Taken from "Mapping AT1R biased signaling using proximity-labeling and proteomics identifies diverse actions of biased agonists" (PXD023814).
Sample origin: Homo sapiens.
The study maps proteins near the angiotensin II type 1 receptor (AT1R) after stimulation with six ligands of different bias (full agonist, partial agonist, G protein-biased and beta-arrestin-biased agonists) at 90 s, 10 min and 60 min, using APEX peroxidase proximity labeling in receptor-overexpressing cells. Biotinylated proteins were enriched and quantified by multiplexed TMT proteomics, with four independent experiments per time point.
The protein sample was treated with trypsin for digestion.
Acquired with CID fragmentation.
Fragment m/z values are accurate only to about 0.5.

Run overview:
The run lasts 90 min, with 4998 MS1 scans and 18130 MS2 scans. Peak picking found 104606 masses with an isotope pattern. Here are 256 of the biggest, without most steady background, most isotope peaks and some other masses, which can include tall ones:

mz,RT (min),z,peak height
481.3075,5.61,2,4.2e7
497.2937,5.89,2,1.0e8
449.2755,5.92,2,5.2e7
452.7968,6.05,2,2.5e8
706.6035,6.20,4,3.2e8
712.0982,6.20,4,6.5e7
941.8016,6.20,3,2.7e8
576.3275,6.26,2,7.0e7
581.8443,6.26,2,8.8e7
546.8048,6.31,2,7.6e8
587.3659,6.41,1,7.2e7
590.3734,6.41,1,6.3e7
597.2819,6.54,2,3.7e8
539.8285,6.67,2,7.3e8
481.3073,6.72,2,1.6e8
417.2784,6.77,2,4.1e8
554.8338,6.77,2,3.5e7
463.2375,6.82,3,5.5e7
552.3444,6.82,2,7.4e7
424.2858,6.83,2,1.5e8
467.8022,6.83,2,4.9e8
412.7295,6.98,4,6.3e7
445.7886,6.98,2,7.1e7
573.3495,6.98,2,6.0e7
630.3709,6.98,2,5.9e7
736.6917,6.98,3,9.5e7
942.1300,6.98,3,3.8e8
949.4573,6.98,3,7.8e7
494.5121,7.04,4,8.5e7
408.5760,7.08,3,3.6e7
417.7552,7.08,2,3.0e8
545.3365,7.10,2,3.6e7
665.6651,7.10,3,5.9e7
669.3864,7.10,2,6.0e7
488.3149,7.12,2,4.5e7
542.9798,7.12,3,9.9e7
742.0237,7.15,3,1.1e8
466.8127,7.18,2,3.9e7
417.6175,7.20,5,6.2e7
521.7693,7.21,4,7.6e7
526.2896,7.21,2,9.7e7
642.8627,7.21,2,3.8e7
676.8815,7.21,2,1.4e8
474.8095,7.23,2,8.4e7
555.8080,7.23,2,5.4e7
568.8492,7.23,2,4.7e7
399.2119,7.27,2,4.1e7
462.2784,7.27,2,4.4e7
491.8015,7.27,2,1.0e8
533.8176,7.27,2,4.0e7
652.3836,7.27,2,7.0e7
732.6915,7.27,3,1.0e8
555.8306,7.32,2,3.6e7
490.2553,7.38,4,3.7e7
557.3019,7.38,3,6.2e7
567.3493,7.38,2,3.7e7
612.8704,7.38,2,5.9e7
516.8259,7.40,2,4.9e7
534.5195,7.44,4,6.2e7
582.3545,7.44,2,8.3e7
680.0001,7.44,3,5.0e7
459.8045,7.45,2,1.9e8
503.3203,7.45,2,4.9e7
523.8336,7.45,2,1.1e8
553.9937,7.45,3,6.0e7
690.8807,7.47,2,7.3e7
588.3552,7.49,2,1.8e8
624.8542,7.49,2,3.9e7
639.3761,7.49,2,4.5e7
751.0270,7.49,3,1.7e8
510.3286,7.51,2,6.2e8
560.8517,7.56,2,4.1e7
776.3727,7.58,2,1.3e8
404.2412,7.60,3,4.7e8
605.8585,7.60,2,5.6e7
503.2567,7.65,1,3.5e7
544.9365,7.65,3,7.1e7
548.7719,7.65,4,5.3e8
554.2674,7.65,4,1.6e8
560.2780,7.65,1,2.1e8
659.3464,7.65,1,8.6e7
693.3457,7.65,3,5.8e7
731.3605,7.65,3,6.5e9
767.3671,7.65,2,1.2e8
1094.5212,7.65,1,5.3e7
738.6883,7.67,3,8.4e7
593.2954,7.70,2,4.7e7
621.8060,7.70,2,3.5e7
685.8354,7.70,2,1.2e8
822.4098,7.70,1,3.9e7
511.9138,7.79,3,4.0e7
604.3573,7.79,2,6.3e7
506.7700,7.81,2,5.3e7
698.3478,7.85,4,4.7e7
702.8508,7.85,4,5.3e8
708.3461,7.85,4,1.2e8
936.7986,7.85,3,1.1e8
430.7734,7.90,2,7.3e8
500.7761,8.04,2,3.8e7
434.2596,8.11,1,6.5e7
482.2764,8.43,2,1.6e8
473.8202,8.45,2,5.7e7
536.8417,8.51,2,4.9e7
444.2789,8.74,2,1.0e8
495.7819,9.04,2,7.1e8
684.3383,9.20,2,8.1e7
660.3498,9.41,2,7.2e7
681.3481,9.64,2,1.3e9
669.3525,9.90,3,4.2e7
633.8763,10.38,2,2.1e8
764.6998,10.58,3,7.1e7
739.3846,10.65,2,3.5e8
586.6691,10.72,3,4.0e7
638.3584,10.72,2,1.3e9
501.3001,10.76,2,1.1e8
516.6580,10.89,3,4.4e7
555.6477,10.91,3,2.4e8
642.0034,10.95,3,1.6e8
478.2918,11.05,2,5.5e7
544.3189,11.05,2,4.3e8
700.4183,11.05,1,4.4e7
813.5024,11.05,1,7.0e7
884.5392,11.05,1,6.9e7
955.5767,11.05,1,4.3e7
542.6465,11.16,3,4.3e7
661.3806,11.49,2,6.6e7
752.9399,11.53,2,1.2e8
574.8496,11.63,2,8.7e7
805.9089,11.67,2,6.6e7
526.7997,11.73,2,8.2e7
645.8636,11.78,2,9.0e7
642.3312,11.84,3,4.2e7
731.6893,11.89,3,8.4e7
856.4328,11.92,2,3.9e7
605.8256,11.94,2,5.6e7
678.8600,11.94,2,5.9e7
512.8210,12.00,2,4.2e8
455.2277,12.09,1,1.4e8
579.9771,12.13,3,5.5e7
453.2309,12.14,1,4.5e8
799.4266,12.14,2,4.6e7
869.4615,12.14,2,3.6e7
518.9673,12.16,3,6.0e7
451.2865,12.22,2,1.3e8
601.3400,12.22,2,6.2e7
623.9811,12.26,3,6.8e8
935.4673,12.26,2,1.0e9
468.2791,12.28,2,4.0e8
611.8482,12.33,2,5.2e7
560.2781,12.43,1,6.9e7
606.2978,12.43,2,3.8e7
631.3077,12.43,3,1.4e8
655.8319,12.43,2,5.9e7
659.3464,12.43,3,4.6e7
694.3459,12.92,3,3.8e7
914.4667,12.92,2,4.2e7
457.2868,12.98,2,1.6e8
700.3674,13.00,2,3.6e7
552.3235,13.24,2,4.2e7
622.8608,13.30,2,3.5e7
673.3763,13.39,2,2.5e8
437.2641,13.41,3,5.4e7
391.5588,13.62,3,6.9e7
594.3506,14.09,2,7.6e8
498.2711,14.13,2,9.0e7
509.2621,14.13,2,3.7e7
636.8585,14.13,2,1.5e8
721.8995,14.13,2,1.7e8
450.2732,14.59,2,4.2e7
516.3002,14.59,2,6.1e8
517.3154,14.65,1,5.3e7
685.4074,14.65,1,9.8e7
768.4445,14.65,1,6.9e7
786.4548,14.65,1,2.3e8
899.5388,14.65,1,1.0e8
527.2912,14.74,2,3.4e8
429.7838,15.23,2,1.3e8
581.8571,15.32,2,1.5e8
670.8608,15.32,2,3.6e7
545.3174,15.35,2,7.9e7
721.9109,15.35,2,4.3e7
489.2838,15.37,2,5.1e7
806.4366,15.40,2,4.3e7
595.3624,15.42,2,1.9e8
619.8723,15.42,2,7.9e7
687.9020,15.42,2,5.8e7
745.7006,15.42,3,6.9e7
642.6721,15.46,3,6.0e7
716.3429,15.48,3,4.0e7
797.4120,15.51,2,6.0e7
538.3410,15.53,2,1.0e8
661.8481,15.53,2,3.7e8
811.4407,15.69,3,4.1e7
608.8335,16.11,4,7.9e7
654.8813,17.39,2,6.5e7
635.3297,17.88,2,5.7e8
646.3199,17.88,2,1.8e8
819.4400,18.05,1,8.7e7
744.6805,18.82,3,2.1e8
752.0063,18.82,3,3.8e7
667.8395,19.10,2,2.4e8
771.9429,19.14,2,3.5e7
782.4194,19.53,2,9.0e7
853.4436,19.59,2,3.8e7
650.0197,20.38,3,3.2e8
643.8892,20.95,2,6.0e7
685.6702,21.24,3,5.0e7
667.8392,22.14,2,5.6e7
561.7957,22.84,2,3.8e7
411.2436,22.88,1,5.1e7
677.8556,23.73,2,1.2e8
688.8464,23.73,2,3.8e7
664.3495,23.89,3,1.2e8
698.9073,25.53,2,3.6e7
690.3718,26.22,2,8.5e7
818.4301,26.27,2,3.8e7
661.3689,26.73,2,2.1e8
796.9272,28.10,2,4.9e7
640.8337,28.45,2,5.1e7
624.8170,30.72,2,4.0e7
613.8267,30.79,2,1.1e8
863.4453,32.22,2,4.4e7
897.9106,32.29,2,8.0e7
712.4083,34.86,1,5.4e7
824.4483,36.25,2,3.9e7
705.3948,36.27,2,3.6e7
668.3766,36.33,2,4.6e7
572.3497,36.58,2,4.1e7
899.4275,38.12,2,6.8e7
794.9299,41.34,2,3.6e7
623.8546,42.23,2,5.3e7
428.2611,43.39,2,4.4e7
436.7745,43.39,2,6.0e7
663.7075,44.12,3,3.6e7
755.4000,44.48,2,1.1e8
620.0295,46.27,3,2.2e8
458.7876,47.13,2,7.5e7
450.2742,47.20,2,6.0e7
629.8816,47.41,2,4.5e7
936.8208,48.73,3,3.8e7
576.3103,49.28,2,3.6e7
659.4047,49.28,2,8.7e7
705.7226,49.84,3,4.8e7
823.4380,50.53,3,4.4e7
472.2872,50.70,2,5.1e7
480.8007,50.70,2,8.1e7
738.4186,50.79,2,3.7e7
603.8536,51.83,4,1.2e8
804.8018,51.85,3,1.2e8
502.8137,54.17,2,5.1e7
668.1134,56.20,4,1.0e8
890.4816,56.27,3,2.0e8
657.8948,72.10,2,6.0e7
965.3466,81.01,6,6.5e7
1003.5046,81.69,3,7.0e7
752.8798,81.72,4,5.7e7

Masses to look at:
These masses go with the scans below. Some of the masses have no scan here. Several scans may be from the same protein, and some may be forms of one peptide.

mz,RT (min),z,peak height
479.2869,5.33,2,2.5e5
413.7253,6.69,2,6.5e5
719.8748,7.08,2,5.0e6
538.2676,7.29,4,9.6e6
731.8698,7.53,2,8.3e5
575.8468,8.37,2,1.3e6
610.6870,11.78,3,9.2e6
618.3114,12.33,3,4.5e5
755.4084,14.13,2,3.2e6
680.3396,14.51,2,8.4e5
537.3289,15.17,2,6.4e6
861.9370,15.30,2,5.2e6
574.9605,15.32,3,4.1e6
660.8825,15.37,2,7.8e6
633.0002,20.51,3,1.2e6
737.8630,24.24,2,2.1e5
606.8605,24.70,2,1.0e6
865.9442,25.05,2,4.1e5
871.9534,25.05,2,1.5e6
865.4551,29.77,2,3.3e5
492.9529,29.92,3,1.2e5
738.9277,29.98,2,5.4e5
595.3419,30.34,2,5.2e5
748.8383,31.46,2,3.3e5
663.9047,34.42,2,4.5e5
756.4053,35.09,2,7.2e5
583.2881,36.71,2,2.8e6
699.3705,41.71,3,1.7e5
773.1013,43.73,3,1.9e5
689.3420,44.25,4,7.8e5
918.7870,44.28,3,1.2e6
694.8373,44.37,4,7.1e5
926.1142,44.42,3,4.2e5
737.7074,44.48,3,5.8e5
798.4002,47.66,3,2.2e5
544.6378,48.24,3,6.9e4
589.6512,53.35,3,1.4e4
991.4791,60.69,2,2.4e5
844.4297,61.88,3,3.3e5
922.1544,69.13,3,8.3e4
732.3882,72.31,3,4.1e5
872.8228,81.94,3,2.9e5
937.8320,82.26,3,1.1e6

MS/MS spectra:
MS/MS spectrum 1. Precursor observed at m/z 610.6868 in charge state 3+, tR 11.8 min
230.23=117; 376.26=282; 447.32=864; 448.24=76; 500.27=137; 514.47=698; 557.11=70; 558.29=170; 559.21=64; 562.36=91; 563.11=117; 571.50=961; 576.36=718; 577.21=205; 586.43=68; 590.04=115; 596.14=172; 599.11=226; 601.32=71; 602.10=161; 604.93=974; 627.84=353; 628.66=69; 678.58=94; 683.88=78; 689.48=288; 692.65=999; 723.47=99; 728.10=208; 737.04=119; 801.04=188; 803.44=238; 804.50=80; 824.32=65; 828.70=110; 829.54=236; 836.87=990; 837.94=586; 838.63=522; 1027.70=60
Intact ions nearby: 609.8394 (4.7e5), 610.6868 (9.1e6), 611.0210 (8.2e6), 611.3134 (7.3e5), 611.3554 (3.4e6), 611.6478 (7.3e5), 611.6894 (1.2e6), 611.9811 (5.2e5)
Assigned peaks: 692.65 is b11^2, 604.93 is precursor-H2O^3, 571.50 is b9^2, 447.32 is y2, 576.36 is y3, 514.47 is b8^2, 627.84 is b10^2, 689.48 is y4, 376.26 is y1, 803.44 is y5, 728.10 is b12^2, 577.21 is y3 iso1, 558.29 is y3-H2O, 723.47 is b5-NH3, 562.36 is b9-H2O^2, 804.50 is y5 iso1, 448.24 is y2 iso1, 559.21 is y3-H2O iso1, 1027.70 is b8
Candidate: [+229.1629]-GRPSLTGENLEAK[+229.1629] (near certain, 99%)

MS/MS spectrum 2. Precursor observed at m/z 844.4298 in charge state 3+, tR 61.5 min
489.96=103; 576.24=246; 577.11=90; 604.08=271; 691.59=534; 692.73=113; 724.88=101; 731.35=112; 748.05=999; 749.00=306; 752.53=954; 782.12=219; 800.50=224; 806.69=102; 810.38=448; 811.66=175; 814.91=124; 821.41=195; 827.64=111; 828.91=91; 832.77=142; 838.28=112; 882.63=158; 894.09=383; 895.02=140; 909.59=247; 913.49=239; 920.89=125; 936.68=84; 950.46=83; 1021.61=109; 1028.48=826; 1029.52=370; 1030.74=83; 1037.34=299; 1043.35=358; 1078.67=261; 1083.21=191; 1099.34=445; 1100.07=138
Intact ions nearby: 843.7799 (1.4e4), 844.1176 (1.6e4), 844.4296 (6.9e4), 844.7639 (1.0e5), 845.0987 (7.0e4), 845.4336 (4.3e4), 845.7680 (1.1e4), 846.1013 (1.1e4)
Assigned peaks: 748.05 is b12^2, 752.53 is y12^2, 1028.48 is b8, 691.59 is b11^2, 810.38 is y13^2, 1099.34 is b18^2, 1029.52 is b8 iso1, 1037.34 is y8, 604.08 is b4, 909.59 is y7, 576.24 is y4, 913.49 is b7, 800.50 is b6, 821.41 is y6-NH3, 920.89 is b15^2, 838.28 is y6, 577.11 is y4 iso1
Candidate: [+229.1629]-GTSEPVLDPQQIQAFDQLC[+57.0215]R (very likely, 90%)

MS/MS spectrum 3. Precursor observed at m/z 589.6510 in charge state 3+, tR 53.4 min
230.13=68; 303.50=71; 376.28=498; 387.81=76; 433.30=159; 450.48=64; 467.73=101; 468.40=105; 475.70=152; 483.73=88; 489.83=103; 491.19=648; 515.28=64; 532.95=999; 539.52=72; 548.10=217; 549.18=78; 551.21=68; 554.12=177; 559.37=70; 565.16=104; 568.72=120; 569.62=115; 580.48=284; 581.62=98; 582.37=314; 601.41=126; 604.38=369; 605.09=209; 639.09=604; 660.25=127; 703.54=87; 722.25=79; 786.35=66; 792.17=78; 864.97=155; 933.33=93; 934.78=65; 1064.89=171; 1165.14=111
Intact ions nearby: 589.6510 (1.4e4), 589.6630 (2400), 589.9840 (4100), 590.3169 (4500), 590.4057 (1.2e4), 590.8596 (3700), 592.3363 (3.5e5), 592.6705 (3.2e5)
Assigned peaks: 532.95 is b7^2, 491.19 is y2, 639.09 is b9^2, 376.28 is y1, 604.38 is y3, 582.37 is b8^2, 467.73 is b6^2, 933.33 is b6, 483.73 is y6^2, 703.54 is y4
Candidate: [+229.1629]-EQLSDMMVLDK[+229.1629] (near certain, 99%)

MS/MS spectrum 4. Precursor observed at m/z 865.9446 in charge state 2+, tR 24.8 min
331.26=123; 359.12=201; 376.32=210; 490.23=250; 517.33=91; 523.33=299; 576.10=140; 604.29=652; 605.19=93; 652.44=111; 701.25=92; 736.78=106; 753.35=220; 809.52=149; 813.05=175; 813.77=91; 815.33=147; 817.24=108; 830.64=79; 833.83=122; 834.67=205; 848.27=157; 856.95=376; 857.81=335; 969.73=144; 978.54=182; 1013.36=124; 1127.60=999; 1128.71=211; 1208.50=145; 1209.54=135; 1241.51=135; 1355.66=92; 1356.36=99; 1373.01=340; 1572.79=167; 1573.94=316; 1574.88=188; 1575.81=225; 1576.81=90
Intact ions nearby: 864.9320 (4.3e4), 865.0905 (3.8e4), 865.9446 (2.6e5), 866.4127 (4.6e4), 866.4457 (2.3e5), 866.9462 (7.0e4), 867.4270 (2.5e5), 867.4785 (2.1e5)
Assigned peaks: 1127.60 is y7, 604.29 is b3, 856.95 is precursor-H2O^2, 1373.01 is y9, 523.33 is y2, 490.23 is b2, 753.35 is y4, 1128.71 is y7 iso1, 376.32 is y1, 359.12 is b1, 978.54 is b6, 815.33 is b5, 1208.50 is b8, 576.10 is a3, 1209.54 is b8 iso1, 1241.51 is y8, 331.26 is a1, 652.44 is y3, 605.19 is b3 iso1, 701.25 is b4, 1355.66 is b9
Candidate: [+229.1629]-EMNPNYTEFK[+229.1629] (near certain, 99%)

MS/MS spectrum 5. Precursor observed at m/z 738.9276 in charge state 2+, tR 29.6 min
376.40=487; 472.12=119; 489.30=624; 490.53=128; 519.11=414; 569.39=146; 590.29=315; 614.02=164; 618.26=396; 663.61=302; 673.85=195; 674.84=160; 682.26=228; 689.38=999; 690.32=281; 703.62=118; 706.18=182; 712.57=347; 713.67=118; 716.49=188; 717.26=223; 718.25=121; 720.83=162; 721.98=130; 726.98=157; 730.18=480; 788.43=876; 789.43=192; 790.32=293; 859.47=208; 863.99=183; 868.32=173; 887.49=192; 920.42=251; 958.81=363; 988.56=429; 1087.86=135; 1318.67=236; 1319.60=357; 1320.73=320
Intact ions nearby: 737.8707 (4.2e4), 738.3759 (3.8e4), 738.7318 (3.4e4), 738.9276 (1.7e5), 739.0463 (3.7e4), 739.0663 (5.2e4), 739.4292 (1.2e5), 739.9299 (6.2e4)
Assigned peaks: 689.38 is y4 or b4, 788.43 is y5 or b5, 489.30 is y2, 376.40 is y1, 730.18 is precursor-H2O^2, 988.56 is b7, 519.11 is b2, 618.26 is y3, 958.81 is y7, 590.29 is b3, 859.47 is b6, 887.49 is y6, 1087.86 is y8
Candidate: [+229.1629]-C[+57.0215]EAVVAELK[+229.1629] (near certain, 99%)

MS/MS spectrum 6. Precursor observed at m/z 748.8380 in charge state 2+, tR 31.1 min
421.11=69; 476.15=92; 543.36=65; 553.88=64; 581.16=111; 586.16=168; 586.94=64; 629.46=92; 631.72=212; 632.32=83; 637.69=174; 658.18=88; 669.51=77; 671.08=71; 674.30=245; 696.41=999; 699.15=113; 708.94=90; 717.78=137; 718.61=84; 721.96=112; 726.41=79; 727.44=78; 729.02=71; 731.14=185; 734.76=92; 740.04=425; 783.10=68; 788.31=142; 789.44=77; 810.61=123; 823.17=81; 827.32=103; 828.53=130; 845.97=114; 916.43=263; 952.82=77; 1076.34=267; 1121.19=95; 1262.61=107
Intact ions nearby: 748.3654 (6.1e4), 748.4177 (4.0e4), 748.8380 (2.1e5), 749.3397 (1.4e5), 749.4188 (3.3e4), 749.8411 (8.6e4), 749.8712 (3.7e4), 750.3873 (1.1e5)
Assigned peaks: 740.04 is precursor-H2O^2, 1076.34 is b7, 916.43 is b6, 674.30 is b4, 788.31 is b5, 581.16 is y4, 1262.61 is b8, 823.17 is y6, 789.44 is b5 iso1, 421.11 is y3, 543.36 is b3
Candidate: [+229.1629]-LEAMNQC[+57.0215]WES (near certain, 99%)

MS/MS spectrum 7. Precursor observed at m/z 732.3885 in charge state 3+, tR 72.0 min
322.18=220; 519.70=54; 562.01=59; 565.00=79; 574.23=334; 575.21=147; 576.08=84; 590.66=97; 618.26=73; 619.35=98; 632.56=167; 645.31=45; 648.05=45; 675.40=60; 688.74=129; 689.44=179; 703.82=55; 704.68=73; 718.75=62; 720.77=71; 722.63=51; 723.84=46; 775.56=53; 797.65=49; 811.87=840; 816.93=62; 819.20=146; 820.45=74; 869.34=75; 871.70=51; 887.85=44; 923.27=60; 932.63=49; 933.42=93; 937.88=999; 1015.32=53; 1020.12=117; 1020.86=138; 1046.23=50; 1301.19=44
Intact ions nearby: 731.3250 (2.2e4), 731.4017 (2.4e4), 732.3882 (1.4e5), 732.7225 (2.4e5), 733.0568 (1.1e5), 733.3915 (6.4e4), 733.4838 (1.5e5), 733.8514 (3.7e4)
Assigned peaks: none made
Candidate: no reliable match

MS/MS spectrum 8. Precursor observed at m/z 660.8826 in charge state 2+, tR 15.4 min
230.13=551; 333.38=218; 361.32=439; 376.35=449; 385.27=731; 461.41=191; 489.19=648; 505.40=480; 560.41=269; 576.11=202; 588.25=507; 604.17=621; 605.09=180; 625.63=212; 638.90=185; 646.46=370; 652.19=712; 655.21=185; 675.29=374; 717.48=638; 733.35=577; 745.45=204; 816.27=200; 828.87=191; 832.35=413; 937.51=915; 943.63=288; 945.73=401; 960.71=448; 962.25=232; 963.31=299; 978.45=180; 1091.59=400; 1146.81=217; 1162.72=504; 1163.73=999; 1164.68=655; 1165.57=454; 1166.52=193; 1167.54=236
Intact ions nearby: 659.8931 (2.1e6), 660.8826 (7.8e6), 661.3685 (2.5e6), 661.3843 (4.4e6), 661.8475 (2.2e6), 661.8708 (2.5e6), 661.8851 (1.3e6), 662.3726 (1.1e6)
Assigned peaks: 652.19 is precursor-H2O^2, 489.19 is b2, 717.48 is b4, 604.17 is y3, 733.35 is y4, 588.25 is b3, 505.40 is y2, 376.35 is y1, 960.71 is y6, 361.32 is b1, 832.35 is y5, 945.73 is b6, 943.63 is y6-NH3, 560.41 is a3, 333.38 is a1, 816.27 is b5, 461.41 is a2, 605.09 is y3 iso1
Candidate: [+229.1629]-MQVEVEK[+229.1629] (near certain, 99%)

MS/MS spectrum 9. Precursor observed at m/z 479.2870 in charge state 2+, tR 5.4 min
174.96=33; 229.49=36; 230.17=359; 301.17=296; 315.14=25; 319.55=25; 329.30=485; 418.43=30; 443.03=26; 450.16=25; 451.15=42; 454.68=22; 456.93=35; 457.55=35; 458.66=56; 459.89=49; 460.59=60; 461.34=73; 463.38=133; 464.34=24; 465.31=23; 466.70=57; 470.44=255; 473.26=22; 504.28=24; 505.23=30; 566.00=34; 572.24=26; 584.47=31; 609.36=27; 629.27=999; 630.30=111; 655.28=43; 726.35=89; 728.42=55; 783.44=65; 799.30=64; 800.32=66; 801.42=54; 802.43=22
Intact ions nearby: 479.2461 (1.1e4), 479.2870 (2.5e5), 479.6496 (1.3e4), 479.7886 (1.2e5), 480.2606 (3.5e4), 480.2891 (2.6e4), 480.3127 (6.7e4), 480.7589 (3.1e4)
Assigned peaks: 629.27 is y7, 329.30 is b1, 301.17 is a1, 470.44 is precursor-H2O^2, 630.30 is y7 iso1, 726.35 is b6, 783.44 is b7, 655.28 is b5, 174.96 is y1, 584.47 is b4
Candidate: [+229.1629]-VPASAAGR (likely, 75%) / something unlisted (long shot, 25%)

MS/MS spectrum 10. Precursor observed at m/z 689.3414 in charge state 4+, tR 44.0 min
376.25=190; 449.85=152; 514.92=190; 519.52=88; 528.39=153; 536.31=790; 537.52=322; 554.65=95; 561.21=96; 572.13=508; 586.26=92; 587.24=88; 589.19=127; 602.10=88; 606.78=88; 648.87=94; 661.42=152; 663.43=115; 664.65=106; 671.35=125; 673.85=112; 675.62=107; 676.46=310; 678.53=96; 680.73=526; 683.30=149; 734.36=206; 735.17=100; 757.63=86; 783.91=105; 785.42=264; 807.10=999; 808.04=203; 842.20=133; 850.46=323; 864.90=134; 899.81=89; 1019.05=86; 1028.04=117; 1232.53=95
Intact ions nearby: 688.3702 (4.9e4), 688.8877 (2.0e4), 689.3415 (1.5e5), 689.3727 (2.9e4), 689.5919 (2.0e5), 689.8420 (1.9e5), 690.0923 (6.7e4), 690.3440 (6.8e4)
Assigned peaks: 807.10 is b12^2, 536.31 is y2, 572.13 is y8^2, 850.46 is b13^2, 676.46 is y10-H2O^2, 785.42 is b5, 376.25 is y1, 528.39 is y7^2, 683.30 is y3, 864.90 is y13^2, 586.26 is b3, 757.63 is b11^2
Candidate: [+229.1629]-C[+57.0215]PVAQLEQDDQVSPSSTFC[+57.0215]K[+229.1629] (very likely, 90%)

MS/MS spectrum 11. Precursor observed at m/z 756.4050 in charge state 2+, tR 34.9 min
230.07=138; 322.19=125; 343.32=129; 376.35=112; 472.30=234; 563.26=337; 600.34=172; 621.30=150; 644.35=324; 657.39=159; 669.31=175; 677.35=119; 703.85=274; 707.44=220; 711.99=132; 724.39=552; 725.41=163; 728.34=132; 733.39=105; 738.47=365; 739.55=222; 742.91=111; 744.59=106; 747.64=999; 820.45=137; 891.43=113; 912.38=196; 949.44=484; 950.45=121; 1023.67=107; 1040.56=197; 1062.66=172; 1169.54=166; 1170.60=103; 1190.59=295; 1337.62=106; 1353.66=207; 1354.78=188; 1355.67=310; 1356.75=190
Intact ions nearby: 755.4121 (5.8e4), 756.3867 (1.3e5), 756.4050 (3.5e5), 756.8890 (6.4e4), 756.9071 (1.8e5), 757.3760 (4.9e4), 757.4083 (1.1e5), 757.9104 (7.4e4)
Assigned peaks: 747.64 is precursor-H2O^2, 949.44 is b6, 563.26 is y4, 1190.59 is b8, 472.30 is b2, 1040.56 is y8, 912.38 is y7, 1062.66 is b7, 600.34 is b3, 1169.54 is y9, 657.39 is b4, 820.45 is b5, 343.32 is b1, 322.19 is y2, 950.45 is b6 iso1, 1337.62 is b9, 1170.60 is y9 iso1
Candidate: [+229.1629]-LEQGYELQFR (near certain, 99%)

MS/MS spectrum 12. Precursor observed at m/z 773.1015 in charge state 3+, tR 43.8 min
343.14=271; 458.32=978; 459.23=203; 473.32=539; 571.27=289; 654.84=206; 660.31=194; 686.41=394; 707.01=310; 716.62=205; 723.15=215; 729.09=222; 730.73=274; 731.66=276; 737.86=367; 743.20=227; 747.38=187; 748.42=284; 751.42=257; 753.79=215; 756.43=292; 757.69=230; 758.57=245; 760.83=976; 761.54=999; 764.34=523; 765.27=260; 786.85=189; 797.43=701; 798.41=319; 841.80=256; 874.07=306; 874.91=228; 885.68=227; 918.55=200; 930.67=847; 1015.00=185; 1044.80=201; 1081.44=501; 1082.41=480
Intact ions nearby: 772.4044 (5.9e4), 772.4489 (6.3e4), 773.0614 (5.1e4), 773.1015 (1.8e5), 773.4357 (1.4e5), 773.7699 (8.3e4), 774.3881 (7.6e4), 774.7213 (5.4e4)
Assigned peaks: 458.32 is b2, 760.83 is y9^2, 930.67 is y12^2, 797.43 is b5, 473.32 is y2, 798.41 is b5 iso1, 874.07 is y11^2, 571.27 is b3, 748.42 is y4-NH3, 343.14 is b1, 841.80 is b11^2, 654.84 is b8^2, 459.23 is b2 iso1, 747.38 is y4-H2O
Candidate: [+229.1629]-LDLPEPGK[+229.1629]EDEYPK[+229.1629] (near certain, 99%)

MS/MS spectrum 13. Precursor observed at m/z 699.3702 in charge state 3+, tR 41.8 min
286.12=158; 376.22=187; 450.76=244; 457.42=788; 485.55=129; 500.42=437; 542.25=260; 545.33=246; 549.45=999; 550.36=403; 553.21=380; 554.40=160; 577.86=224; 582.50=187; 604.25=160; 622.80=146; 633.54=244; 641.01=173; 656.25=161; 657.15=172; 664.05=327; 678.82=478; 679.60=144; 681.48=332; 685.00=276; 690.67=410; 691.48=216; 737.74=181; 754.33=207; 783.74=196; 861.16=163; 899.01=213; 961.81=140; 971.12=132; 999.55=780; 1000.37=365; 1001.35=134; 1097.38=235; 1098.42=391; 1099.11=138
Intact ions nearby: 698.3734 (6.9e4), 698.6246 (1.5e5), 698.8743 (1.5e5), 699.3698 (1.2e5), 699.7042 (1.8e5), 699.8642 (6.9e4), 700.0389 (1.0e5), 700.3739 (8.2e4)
Assigned peaks: 549.45 is y10^2, 457.42 is y8^2, 999.55 is b7, 500.42 is y9^2 or b7^2, 553.21 is y5, 450.76 is b6^2, 1097.38 is y10, 554.40 is y5 iso1, 961.81 is b16^2
Candidate: [+229.1629]-LNEQEGVPSVFNPPPSR (toss-up, 40%) / something unlisted (toss-up, 60%)

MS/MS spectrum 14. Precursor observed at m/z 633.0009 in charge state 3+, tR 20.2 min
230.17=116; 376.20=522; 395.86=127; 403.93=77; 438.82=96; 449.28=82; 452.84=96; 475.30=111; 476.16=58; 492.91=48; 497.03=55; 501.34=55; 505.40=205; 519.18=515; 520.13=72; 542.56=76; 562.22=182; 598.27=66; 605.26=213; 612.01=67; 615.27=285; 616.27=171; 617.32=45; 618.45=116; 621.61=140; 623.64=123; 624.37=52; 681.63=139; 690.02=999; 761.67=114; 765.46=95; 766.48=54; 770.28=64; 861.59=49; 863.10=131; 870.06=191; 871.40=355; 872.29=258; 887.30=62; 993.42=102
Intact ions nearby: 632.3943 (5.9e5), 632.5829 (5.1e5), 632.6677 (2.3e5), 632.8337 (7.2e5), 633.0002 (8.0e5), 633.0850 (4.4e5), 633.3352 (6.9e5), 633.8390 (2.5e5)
Assigned peaks: 690.02 is y9^2, 376.20 is y1, 519.18 is b3, 505.40 is y2, 395.86 is b5^2, 618.45 is y3, 761.67 is b11^2, 993.42 is y6, 452.84 is b6^2, 765.46 is y4, 520.13 is b3 iso1, 887.30 is b6-NH3, 766.48 is y4 iso1
Candidate: [+229.1629]-SSDDRNPMFLEK[+229.1629] (near certain, 99%)

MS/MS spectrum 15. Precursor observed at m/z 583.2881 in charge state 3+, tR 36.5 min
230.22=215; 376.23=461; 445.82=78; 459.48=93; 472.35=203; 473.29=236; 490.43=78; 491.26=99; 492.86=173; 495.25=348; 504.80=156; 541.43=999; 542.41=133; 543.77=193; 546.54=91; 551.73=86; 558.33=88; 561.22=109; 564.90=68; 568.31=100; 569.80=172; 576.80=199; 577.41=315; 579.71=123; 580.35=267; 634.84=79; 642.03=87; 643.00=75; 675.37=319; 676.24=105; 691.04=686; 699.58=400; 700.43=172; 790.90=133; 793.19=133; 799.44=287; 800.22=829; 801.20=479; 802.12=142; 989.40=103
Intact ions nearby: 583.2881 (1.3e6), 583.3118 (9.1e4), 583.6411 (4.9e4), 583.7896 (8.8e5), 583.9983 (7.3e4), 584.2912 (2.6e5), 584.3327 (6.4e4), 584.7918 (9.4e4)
Assigned peaks: 230.22 is y4^2, 459.48 is y4, 546.54 is y5
Candidate: [+229.1629]-M[+15.9949]SGGGPSGGGPGGSGRAR at M+1 (long shot, 35%) / something unlisted (likely, 65%)

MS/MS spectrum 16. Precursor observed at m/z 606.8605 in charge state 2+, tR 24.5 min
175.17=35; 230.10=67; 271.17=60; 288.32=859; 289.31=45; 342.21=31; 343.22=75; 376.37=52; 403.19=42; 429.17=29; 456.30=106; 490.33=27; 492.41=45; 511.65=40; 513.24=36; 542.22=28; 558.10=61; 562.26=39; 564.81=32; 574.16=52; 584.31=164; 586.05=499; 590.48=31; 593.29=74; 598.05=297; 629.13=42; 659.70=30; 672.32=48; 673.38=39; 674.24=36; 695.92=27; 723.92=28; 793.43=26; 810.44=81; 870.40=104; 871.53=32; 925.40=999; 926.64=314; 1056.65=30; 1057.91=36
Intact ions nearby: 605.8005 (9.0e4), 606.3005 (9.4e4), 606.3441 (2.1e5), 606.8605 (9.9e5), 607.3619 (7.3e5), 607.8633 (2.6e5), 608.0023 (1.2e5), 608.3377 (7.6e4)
Assigned peaks: 925.40 is b6, 288.32 is y2, 598.05 is precursor-H2O^2, 584.31 is b3, 456.30 is b2, 870.40 is y7, 810.44 is b5, 343.22 is b1, 271.17 is y2-NH3, 403.19 is y3, 175.17 is y1, 871.53 is y7 iso1, 793.43 is b5-NH3
Candidate: [+229.1629]-LIQPEDLR (very likely, 95%) / [+229.1629]-LLQPEDLR (long shot, 5%)
The sequence fits with Ile and with Leu.

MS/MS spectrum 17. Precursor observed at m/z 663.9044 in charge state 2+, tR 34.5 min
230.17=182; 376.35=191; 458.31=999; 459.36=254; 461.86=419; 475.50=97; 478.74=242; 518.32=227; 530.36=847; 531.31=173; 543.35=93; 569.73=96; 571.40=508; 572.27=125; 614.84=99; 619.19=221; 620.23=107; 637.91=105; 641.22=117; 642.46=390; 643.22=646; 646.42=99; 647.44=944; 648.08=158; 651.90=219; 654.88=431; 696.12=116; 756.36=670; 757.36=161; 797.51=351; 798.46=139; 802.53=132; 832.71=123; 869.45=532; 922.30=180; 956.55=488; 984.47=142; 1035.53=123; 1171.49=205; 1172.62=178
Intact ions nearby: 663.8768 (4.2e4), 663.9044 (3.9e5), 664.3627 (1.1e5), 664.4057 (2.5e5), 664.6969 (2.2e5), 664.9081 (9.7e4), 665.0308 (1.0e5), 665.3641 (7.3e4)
Against scan 12, the neutral mass is about 990.49 Da lighter. The peaks in common include scan 12's b2, b3 and b5.
Assigned peaks: 458.31 is b2, 530.36 is y3, 756.36 is y5, 869.45 is y6, 571.40 is b3, 654.88 is precursor-H2O^2, 797.51 is b5, 459.36 is b2 iso1, 376.35 is y1, 531.31 is y3 iso1, 757.36 is y5 iso1, 984.47 is y7, 798.46 is b5 iso1, 572.27 is b3 iso1, 543.35 is a3
Candidate: [+229.1629]-LDLPEPGK[+229.1629] (near certain, 99%)

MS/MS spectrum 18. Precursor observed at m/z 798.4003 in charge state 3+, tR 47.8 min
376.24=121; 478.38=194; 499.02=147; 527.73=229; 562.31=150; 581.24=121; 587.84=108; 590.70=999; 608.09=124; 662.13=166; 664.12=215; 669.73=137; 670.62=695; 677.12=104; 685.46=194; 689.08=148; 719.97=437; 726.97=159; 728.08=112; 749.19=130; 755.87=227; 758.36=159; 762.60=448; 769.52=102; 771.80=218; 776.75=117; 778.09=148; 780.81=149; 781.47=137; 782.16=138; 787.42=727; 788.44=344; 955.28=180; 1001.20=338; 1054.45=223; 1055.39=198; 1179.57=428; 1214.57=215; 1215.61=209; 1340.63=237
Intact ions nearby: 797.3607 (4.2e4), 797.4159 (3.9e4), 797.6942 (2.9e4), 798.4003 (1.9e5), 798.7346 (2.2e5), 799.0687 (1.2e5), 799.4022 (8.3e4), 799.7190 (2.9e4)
Assigned peaks: 590.70 is y8^2, 787.42 is b5, 670.62 is y9^2, 719.97 is y10^2, 1179.57 is y8, 788.44 is b5 iso1, 527.73 is b8^2, 1054.45 is b8, 1214.57 is b9, 478.38 is b7^2, 562.31 is y2, 608.09 is b9^2, 376.24 is y1, 581.24 is y8-H2O^2
Candidate: [+229.1629]-EVESLPAVC[+57.0215]PSDGC[+57.0215]TWK[+229.1629] (very likely, 90%)

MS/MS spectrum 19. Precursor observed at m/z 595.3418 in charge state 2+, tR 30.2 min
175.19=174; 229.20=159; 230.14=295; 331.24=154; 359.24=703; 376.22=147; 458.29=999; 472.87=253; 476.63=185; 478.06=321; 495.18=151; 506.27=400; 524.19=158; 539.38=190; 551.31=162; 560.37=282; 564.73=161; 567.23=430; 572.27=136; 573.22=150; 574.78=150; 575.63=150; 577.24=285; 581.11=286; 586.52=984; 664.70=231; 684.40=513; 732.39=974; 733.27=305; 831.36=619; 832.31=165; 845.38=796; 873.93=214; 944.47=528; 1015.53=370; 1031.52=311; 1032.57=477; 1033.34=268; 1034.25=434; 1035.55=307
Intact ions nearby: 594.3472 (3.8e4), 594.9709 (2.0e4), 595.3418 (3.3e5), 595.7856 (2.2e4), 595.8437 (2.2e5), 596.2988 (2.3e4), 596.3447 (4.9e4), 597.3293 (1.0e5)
Assigned peaks: 458.29 is y4, 586.52 is precursor-H2O^2, 732.39 is b4, 845.38 is b5, 359.24 is b1, 831.36 is y7, 944.47 is b6, 684.40 is y6, 506.27 is b2, 1015.53 is b7, 733.27 is b4 iso1, 230.14 is y4^2, 175.19 is y1, 832.31 is y7 iso1, 229.20 is y2-NH3, 331.24 is a1
Candidate: [+229.1629]-EFPELVAR (near certain, 99%)

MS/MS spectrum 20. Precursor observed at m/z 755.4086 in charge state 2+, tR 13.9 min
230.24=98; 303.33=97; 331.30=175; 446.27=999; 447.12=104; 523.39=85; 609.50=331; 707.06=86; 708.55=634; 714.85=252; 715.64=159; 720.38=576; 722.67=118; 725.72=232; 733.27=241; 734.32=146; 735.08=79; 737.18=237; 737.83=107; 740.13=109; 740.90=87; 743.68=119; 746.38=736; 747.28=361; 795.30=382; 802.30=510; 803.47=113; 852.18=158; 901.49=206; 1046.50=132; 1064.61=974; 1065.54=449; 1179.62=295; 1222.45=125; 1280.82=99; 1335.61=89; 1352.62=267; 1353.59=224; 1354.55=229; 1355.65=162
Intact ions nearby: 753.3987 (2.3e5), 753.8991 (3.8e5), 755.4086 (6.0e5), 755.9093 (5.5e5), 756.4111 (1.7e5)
Assigned peaks: 446.27 is y4 or b2, 1064.61 is y10, 746.38 is precursor-H2O^2, 708.55 is b4, 802.30 is y8, 1065.54 is y10 iso1, 795.30 is b5, 609.50 is b3, 1179.62 is y11, 901.49 is y9, 331.30 is b1, 1046.50 is b8-H2O or y10-H2O, 1222.45 is b10, 803.47 is y8 iso1, 303.33 is a1, 1335.61 is b11
Candidate: [+229.1629]-TDYVSPTASALR (near certain, 99%)

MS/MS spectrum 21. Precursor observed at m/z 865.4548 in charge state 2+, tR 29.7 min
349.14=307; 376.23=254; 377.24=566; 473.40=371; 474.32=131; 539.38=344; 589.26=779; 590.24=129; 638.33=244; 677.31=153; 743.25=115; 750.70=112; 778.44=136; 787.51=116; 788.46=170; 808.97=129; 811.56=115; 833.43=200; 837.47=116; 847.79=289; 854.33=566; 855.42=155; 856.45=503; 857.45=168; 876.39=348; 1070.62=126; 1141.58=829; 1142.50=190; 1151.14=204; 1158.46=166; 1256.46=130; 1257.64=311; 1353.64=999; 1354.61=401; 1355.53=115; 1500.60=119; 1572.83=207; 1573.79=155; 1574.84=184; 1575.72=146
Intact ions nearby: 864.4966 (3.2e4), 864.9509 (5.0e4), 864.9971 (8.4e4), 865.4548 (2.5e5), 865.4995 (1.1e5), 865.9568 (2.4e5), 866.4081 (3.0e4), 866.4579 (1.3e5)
Assigned peaks: 1353.64 is y10, 1141.58 is y8, 589.26 is b3, 377.24 is b1, 854.33 is y5, 856.45 is precursor-H2O^2, 876.39 is b6, 539.38 is y2, 349.14 is a1, 376.23 is y1, 638.33 is y3, 1142.50 is y8 iso1, 855.42 is y5 iso1, 677.31 is y10^2, 1256.46 is y9, 590.24 is b3 iso1, 1070.62 is y7, 837.47 is y5-NH3
Candidate: [+229.1629]-FPDATDSEVYK[+229.1629] (near certain, 99%)

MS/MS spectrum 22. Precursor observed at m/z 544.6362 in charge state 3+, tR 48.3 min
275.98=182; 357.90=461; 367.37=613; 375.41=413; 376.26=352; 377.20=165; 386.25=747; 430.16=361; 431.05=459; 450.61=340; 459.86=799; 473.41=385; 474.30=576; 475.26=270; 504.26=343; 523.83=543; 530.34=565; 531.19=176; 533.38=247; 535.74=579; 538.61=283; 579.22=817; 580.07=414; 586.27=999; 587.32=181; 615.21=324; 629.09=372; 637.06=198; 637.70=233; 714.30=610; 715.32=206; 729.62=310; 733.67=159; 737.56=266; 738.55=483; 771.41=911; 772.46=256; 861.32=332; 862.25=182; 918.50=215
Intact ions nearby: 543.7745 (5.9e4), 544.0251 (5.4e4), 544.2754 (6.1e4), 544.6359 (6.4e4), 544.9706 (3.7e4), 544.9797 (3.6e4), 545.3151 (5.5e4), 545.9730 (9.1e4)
Assigned peaks: 586.27 is b3, 771.41 is y7, 459.86 is b6^2, 386.25 is y7^2, 714.30 is y6, 523.83 is y9^2, 357.90 is y6^2, 375.41 is y3, 504.26 is y4, 450.61 is y8^2 or b6-H2O^2, 861.32 is b5, 729.62 is b11^2, 538.61 is precursor-H2O^3, 772.46 is y7 iso1, 918.50 is b6, 862.25 is b5 iso1, 587.32 is b3 iso1
Candidate: [+229.1629]-NLEFQGPLEISR (near certain, 99%)

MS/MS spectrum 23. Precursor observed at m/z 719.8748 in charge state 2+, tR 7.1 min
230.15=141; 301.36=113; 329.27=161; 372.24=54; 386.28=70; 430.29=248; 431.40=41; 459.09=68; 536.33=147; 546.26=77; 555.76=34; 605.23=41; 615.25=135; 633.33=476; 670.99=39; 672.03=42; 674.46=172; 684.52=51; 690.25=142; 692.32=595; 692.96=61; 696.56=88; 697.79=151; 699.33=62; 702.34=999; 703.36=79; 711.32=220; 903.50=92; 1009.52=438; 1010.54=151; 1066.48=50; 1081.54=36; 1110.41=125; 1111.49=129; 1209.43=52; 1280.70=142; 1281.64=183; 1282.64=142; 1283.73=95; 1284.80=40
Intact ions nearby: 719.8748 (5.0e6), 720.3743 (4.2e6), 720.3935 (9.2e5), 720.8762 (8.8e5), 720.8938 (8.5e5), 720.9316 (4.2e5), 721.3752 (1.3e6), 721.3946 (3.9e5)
Assigned peaks: 1009.52 is y6, 430.29 is b2, 329.27 is b1, 1010.54 is y6 iso1, 536.33 is y2, 1110.41 is y7, 301.36 is a1, 903.50 is b6, 431.40 is b2 iso1, 555.76 is y7^2
Candidate: [+229.1629]-VTPC[+57.0215]SEC[+57.0215]K[+229.1629] (very likely, 90%)

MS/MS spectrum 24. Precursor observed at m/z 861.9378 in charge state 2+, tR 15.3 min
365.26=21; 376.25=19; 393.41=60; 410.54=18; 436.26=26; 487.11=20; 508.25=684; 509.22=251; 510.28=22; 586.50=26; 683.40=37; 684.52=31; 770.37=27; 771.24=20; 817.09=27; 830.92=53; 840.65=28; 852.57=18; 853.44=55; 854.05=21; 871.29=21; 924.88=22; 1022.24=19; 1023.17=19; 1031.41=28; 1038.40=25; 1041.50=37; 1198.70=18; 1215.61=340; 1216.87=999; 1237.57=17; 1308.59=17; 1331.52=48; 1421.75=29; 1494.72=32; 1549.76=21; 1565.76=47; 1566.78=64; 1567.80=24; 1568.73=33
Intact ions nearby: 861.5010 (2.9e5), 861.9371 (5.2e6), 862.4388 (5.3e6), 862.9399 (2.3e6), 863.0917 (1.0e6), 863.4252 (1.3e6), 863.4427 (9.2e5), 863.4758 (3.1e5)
Assigned peaks: 508.25 is b2, 1215.61 is y11, 509.22 is b2 iso1, 393.41 is b1, 683.40 is y6, 1031.41 is y9, 770.37 is y7, 436.26 is y8^2, 586.50 is y5, 365.26 is a1, 871.29 is y8, 487.11 is y4
Candidate: [+229.1629]-YDPSC[+57.0215]TSPVALQR (near certain, 99%)

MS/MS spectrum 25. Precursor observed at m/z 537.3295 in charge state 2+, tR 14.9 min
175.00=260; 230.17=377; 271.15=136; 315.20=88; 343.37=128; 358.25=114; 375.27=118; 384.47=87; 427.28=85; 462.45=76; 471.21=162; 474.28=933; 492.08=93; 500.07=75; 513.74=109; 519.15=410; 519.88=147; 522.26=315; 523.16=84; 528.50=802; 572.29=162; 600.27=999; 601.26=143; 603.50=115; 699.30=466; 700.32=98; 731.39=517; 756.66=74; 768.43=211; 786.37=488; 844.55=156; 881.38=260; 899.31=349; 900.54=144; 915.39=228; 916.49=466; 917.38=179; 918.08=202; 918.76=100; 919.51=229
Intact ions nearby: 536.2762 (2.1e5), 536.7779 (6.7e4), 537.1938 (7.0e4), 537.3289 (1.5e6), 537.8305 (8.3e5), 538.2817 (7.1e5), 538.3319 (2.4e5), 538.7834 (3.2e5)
Assigned peaks: 600.27 is b3, 474.28 is y4, 528.50 is precursor-H2O^2, 731.39 is y6, 786.37 is b5, 699.30 is b4, 899.31 is b6, 175.00 is y1, 881.38 is b6-H2O, 768.43 is b5-H2O, 572.29 is a3, 471.21 is b2, 601.26 is b3 iso1, 271.15 is y2-NH3, 375.27 is y3, 700.32 is b4 iso1, 315.20 is a1
Candidate: [+229.1629]-LQEVSLR (near certain, 99%)

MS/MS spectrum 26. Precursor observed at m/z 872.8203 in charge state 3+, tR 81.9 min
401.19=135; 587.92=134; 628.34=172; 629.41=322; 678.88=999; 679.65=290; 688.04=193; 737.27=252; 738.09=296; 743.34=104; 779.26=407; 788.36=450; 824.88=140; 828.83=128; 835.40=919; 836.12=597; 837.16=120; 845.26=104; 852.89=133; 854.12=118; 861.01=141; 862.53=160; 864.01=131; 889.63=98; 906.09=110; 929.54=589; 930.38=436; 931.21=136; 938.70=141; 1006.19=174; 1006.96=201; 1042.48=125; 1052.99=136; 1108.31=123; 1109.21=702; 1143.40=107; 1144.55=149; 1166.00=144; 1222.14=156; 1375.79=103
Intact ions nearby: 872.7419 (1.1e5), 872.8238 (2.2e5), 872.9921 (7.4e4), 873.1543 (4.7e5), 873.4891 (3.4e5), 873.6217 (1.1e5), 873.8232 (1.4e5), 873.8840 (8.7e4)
Assigned peaks: 678.88 is b11-H2O^2, 835.40 is b14-H2O^2, 929.54 is y8, 788.36 is b13^2, 930.38 is y8 iso1, 779.26 is b13-H2O^2, 737.27 is b12^2, 688.04 is b11^2, 628.34 is y5, 1222.14 is b21^2, 401.19 is y3, 587.92 is b9^2, 1042.48 is y9, 1143.40 is y10, 743.34 is y6
Candidate: [+229.1629]-LMSLQATEATVVTLGEDNLIIR (very likely, 90%)

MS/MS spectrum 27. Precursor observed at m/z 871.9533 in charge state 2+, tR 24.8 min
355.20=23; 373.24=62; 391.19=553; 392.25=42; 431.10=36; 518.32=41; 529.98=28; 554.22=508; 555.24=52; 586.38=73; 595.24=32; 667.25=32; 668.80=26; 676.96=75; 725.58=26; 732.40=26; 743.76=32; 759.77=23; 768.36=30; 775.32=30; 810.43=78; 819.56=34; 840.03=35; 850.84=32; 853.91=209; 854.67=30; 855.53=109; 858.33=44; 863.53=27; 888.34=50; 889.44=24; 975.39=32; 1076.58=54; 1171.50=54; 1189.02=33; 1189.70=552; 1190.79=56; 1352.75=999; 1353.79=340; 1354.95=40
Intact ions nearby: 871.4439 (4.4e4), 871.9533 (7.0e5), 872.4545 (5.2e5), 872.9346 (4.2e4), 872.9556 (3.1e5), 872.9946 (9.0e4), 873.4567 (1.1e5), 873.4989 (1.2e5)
Assigned peaks: 1352.75 is b10, 391.19 is y4, 1189.70 is b9, 554.22 is y5, 1353.79 is b10 iso1, 855.53 is y8, 373.24 is y4-H2O, 1190.79 is b9 iso1, 1076.58 is b8, 392.25 is y4 iso1, 975.39 is b7, 667.25 is y6, 768.36 is y7, 775.32 is b5
Candidate: [+229.1629]-QQSTTLSTLYPSTS (very likely, 90%)

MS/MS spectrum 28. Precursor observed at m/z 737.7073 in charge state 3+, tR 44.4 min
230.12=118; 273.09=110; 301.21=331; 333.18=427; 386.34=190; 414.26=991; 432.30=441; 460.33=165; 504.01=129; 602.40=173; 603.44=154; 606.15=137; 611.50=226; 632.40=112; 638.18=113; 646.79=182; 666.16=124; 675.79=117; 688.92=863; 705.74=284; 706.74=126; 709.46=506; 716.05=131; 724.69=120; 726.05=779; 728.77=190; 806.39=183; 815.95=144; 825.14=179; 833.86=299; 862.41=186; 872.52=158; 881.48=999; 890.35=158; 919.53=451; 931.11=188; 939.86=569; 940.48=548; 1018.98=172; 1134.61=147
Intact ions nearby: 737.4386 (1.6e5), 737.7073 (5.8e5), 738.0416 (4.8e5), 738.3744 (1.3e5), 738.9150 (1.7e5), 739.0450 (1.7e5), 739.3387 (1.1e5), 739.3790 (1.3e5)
Assigned peaks: 881.48 is b15-H2O^2, 414.26 is y4-H2O, 939.86 is b16^2, 919.53 is b7, 432.30 is y4, 333.18 is y3, 833.86 is b14^2, 611.50 is b10^2, 931.11 is b16-H2O^2, 862.41 is y8, 806.39 is b6, 646.79 is y12^2, 825.14 is b14-H2O^2, 602.40 is b10-H2O^2, 1018.98 is b18^2, 460.33 is b7^2, 890.35 is b15^2, 1134.61 is b9, 504.01 is b8^2, 675.79 is b11^2, 632.40 is y6, 273.09 is y5^2
Candidate: [+229.1629]-LFSDGGLSQSQDDSIVGTR (near certain, 99%)

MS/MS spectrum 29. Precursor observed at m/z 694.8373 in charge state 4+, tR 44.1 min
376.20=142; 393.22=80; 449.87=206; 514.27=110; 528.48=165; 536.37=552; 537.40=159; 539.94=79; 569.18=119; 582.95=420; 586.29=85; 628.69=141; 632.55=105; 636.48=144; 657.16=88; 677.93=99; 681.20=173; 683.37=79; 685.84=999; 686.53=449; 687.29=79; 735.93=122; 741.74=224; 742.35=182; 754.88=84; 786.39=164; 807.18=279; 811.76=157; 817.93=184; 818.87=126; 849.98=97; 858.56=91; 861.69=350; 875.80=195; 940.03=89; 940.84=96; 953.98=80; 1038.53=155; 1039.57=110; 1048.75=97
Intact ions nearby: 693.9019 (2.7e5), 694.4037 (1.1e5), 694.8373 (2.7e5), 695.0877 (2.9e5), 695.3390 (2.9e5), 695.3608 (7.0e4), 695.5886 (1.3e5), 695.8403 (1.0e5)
Compared with scan 10, this peptide measures about 21.98 Da heavier. Recurring here: scan 10's b3, y1, y2, y3 and y7^2. Shifted by that mass, divided by the ion's charge: that scan's b12^2 to 817.93, b13^2 to 861.69, y13^2 to 875.80.
Assigned peaks: 685.84 is y10^2, 536.37 is y2, 861.69 is b13^2, 875.80 is y13^2, 817.93 is b12^2, 528.48 is y7^2, 537.40 is y2 iso1, 811.76 is y12^2, 1038.53 is y7-NH3 or b17-H2O^2, 376.20 is y1, 940.03 is y14^2, 586.29 is b3, 683.37 is y3
Candidate: [+229.1629]-C[+57.0215]PVAQLEQDDQVSPSSTFC[+57.0215]K[+229.1629] with a sodium ion in place of a proton (+21.982 Da); the site is not settled (very likely, 90%)

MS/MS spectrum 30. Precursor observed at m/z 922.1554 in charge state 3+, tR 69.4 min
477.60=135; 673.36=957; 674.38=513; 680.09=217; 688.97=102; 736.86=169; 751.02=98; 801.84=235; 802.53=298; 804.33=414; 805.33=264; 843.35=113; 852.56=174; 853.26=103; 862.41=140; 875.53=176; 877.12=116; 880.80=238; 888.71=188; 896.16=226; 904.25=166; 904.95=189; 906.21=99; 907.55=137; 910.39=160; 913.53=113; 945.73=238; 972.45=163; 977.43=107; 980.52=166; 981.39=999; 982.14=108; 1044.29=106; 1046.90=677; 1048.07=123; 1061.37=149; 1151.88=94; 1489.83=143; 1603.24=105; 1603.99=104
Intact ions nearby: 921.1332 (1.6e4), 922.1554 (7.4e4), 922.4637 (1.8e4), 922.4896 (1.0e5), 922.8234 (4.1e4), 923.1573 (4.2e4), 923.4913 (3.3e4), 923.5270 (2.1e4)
Assigned peaks: 981.39 is b17^2, 673.36 is y4, 1046.90 is b18^2, 674.38 is y4 iso1, 804.33 is y5, 805.33 is y5 iso1, 880.80 is b15^2, 945.73 is b16^2, 801.84 is b13^2, 896.16 is y15^2, 875.53 is y6, 852.56 is b14^2, 1061.37 is y8, 1489.83 is b12, 843.35 is b6, 688.97 is b11^2
Candidate: [+229.1629]-VLEGNTMADESLITGEAMPVTK[+229.1629] (very likely, 90%)

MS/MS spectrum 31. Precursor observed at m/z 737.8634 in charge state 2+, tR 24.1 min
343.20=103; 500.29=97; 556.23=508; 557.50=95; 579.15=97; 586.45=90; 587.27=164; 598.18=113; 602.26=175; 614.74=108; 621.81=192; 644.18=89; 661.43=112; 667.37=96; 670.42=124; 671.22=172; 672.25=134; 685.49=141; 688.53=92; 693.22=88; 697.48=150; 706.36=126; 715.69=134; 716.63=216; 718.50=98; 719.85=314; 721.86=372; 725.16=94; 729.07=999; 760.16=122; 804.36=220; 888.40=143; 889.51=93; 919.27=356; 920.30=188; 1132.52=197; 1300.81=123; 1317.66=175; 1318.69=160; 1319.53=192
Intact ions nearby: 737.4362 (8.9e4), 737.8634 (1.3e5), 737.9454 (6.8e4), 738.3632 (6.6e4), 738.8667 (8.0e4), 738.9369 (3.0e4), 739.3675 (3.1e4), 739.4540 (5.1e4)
Assigned peaks: 729.07 is precursor-H2O^2, 556.23 is y4, 919.27 is b6, 804.36 is b5, 1132.52 is y9, 920.30 is b6 iso1, 602.26 is b3, 671.22 is y5, 661.43 is a4, 343.20 is b1
Candidate: [+229.1629]-IMQSDDYFAR (near certain, 98%)

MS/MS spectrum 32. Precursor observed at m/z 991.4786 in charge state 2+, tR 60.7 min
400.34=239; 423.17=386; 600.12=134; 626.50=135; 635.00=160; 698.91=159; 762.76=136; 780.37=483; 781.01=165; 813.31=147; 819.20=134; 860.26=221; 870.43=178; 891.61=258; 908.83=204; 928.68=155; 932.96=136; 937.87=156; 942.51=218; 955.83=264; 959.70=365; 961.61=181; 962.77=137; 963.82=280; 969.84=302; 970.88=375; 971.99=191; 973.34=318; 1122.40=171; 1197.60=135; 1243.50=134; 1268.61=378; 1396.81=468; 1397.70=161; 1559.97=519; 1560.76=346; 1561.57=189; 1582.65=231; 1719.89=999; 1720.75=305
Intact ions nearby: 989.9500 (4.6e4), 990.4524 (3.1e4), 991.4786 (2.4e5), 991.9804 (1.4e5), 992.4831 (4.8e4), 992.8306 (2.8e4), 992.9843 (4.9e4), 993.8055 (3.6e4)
Assigned peaks: 1719.89 is b13, 1559.97 is b12, 1396.81 is b11, 423.17 is y3, 1268.61 is b10, 1720.75 is b13 iso1, 400.34 is b2, 1582.65 is y13, 1397.70 is b11 iso1, 1197.60 is b9, 626.50 is b4, 1243.50 is y10
Candidate: [+229.1629]-GLPELTNENAQYC[+57.0215]PF (near certain, 99%)

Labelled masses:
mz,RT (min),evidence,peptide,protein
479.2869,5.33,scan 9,[+229.1629]-VPASAAGR (uncertain),"IGF2BP1, if the peptide is right"
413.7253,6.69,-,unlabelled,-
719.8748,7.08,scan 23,[+229.1629]-VTPC[+57.0215]SEC[+57.0215]K[+229.1629],IQCJ-SCHIP1 (or a close relative)
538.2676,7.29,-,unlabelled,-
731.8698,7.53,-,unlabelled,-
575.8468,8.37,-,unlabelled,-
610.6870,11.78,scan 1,[+229.1629]-GRPSLTGENLEAK[+229.1629],KIAA1671
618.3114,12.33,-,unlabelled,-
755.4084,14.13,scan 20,[+229.1629]-TDYVSPTASALR,KIAA1671
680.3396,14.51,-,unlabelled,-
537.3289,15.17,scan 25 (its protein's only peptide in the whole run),[+229.1629]-LQEVSLR,TBCE (or a close relative) (rests on one peptide)
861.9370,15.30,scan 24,[+229.1629]-YDPSC[+57.0215]TSPVALQR,ATP7B
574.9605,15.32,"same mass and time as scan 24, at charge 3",[+229.1629]-YDPSC[+57.0215]TSPVALQR,ATP7B
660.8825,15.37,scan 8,[+229.1629]-MQVEVEK[+229.1629],IQCJ-SCHIP1 (or a close relative)
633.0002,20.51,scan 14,[+229.1629]-SSDDRNPMFLEK[+229.1629],GPRIN1
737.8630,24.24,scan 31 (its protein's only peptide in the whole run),[+229.1629]-IMQSDDYFAR,SIPA1L2 (rests on one peptide)
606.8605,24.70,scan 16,[+229.1629]-LIQPEDLR,ATP7B (or a close relative)
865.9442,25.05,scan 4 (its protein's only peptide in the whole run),[+229.1629]-EMNPNYTEFK[+229.1629],GSK3A (or a close relative) (rests on one peptide)
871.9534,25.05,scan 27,[+229.1629]-QQSTTLSTLYPSTS,STAM
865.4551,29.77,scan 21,[+229.1629]-FPDATDSEVYK[+229.1629],IQGAP3
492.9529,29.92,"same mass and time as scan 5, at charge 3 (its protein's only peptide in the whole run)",[+229.1629]-C[+57.0215]EAVVAELK[+229.1629],CEP131 (rests on one peptide)
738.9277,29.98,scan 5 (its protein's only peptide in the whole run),[+229.1629]-C[+57.0215]EAVVAELK[+229.1629],CEP131 (rests on one peptide)
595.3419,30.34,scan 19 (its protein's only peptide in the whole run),[+229.1629]-EFPELVAR,ECD (rests on one peptide)
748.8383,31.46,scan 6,[+229.1629]-LEAMNQC[+57.0215]WES,MACF1
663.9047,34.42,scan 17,[+229.1629]-LDLPEPGK[+229.1629],USP6NL
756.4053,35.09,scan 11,[+229.1629]-LEQGYELQFR,AGL
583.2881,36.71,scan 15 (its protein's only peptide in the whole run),[+229.1629]-M[+15.9949]SGGGPSGGGPGGSGRAR at M+1 (only a guess),"GSK3A, if the peptide is right (rests on one peptide)"
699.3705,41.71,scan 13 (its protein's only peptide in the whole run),[+229.1629]-LNEQEGVPSVFNPPPSR (only a guess),"FAF2, if the peptide is right (rests on one peptide)"
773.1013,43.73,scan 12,[+229.1629]-LDLPEPGK[+229.1629]EDEYPK[+229.1629],USP6NL
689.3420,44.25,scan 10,[+229.1629]-C[+57.0215]PVAQLEQDDQVSPSSTFC[+57.0215]K[+229.1629],ARRB2
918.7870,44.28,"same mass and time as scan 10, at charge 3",[+229.1629]-C[+57.0215]PVAQLEQDDQVSPSSTFC[+57.0215]K[+229.1629],ARRB2
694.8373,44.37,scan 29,[+229.1629]-C[+57.0215]PVAQLEQDDQVSPSSTFC[+57.0215]K[+229.1629] with a sodium ion in place of a proton (+21.982 Da); the site is not settled,ARRB2
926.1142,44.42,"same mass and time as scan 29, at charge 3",[+229.1629]-C[+57.0215]PVAQLEQDDQVSPSSTFC[+57.0215]K[+229.1629] + a sodium ion in place of a proton (+21.982 Da) (site open),ARRB2
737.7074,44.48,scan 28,[+229.1629]-LFSDGGLSQSQDDSIVGTR,RAPGEF6
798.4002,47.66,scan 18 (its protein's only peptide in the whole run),[+229.1629]-EVESLPAVC[+57.0215]PSDGC[+57.0215]TWK[+229.1629],TRAF2 (rests on one peptide)
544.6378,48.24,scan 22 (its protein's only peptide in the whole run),[+229.1629]-NLEFQGPLEISR,VPS37C (rests on one peptide)
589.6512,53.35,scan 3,[+229.1629]-EQLSDMMVLDK[+229.1629],IQGAP3
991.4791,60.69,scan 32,[+229.1629]-GLPELTNENAQYC[+57.0215]PF,AGL
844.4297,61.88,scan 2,[+229.1629]-GTSEPVLDPQQIQAFDQLC[+57.0215]R,VPS8
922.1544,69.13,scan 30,[+229.1629]-VLEGNTMADESLITGEAMPVTK[+229.1629],ATP7B
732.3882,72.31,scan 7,unlabelled,-
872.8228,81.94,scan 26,[+229.1629]-LMSLQATEATVVTLGEDNLIIR,ATP7B
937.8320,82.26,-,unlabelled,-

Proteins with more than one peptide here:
- Scans 1 and 20: 2 peptides of Uncharacterized protein KIAA1671 (KIAA1671, Q9BY89). These scans cover residues 977-988 and 1438-1450 of its 1806 residues.
- Scans 3 and 21: 2 peptides of Ras GTPase-activating-like protein IQGAP3 (IQGAP3, Q86VI3). These scans cover residues 928-938 and 1159-1169 of its 1631 residues.
- Scans 8 and 23: 2 peptides of IQCJ-SCHIP1 readthrough transcript protein (IQCJ-SCHIP1, B3KU38). These scans cover residues 128-135 and 457-463 of its 563 residues. Each could also come from a close relative.
- Scans 11 and 32: 2 peptides of Glycogen debranching enzyme (AGL, P35573). These scans cover residues 25-34 and 1499-1513 of its 1532 residues.
- Scans 12 and 17: 2 peptides of USP6 N-terminal-like protein (USP6NL, Q92738). These scans cover residues 354-367 of its 828 residues.
- Scans 16, 24, 26 and 30: 4 peptides of Copper-transporting ATPase 2 (ATP7B, P35670). These scans cover residues 191-198, 301-313, 795-816 and 845-866 of its 1465 residues. 1 of the peptides could also come from a close relative.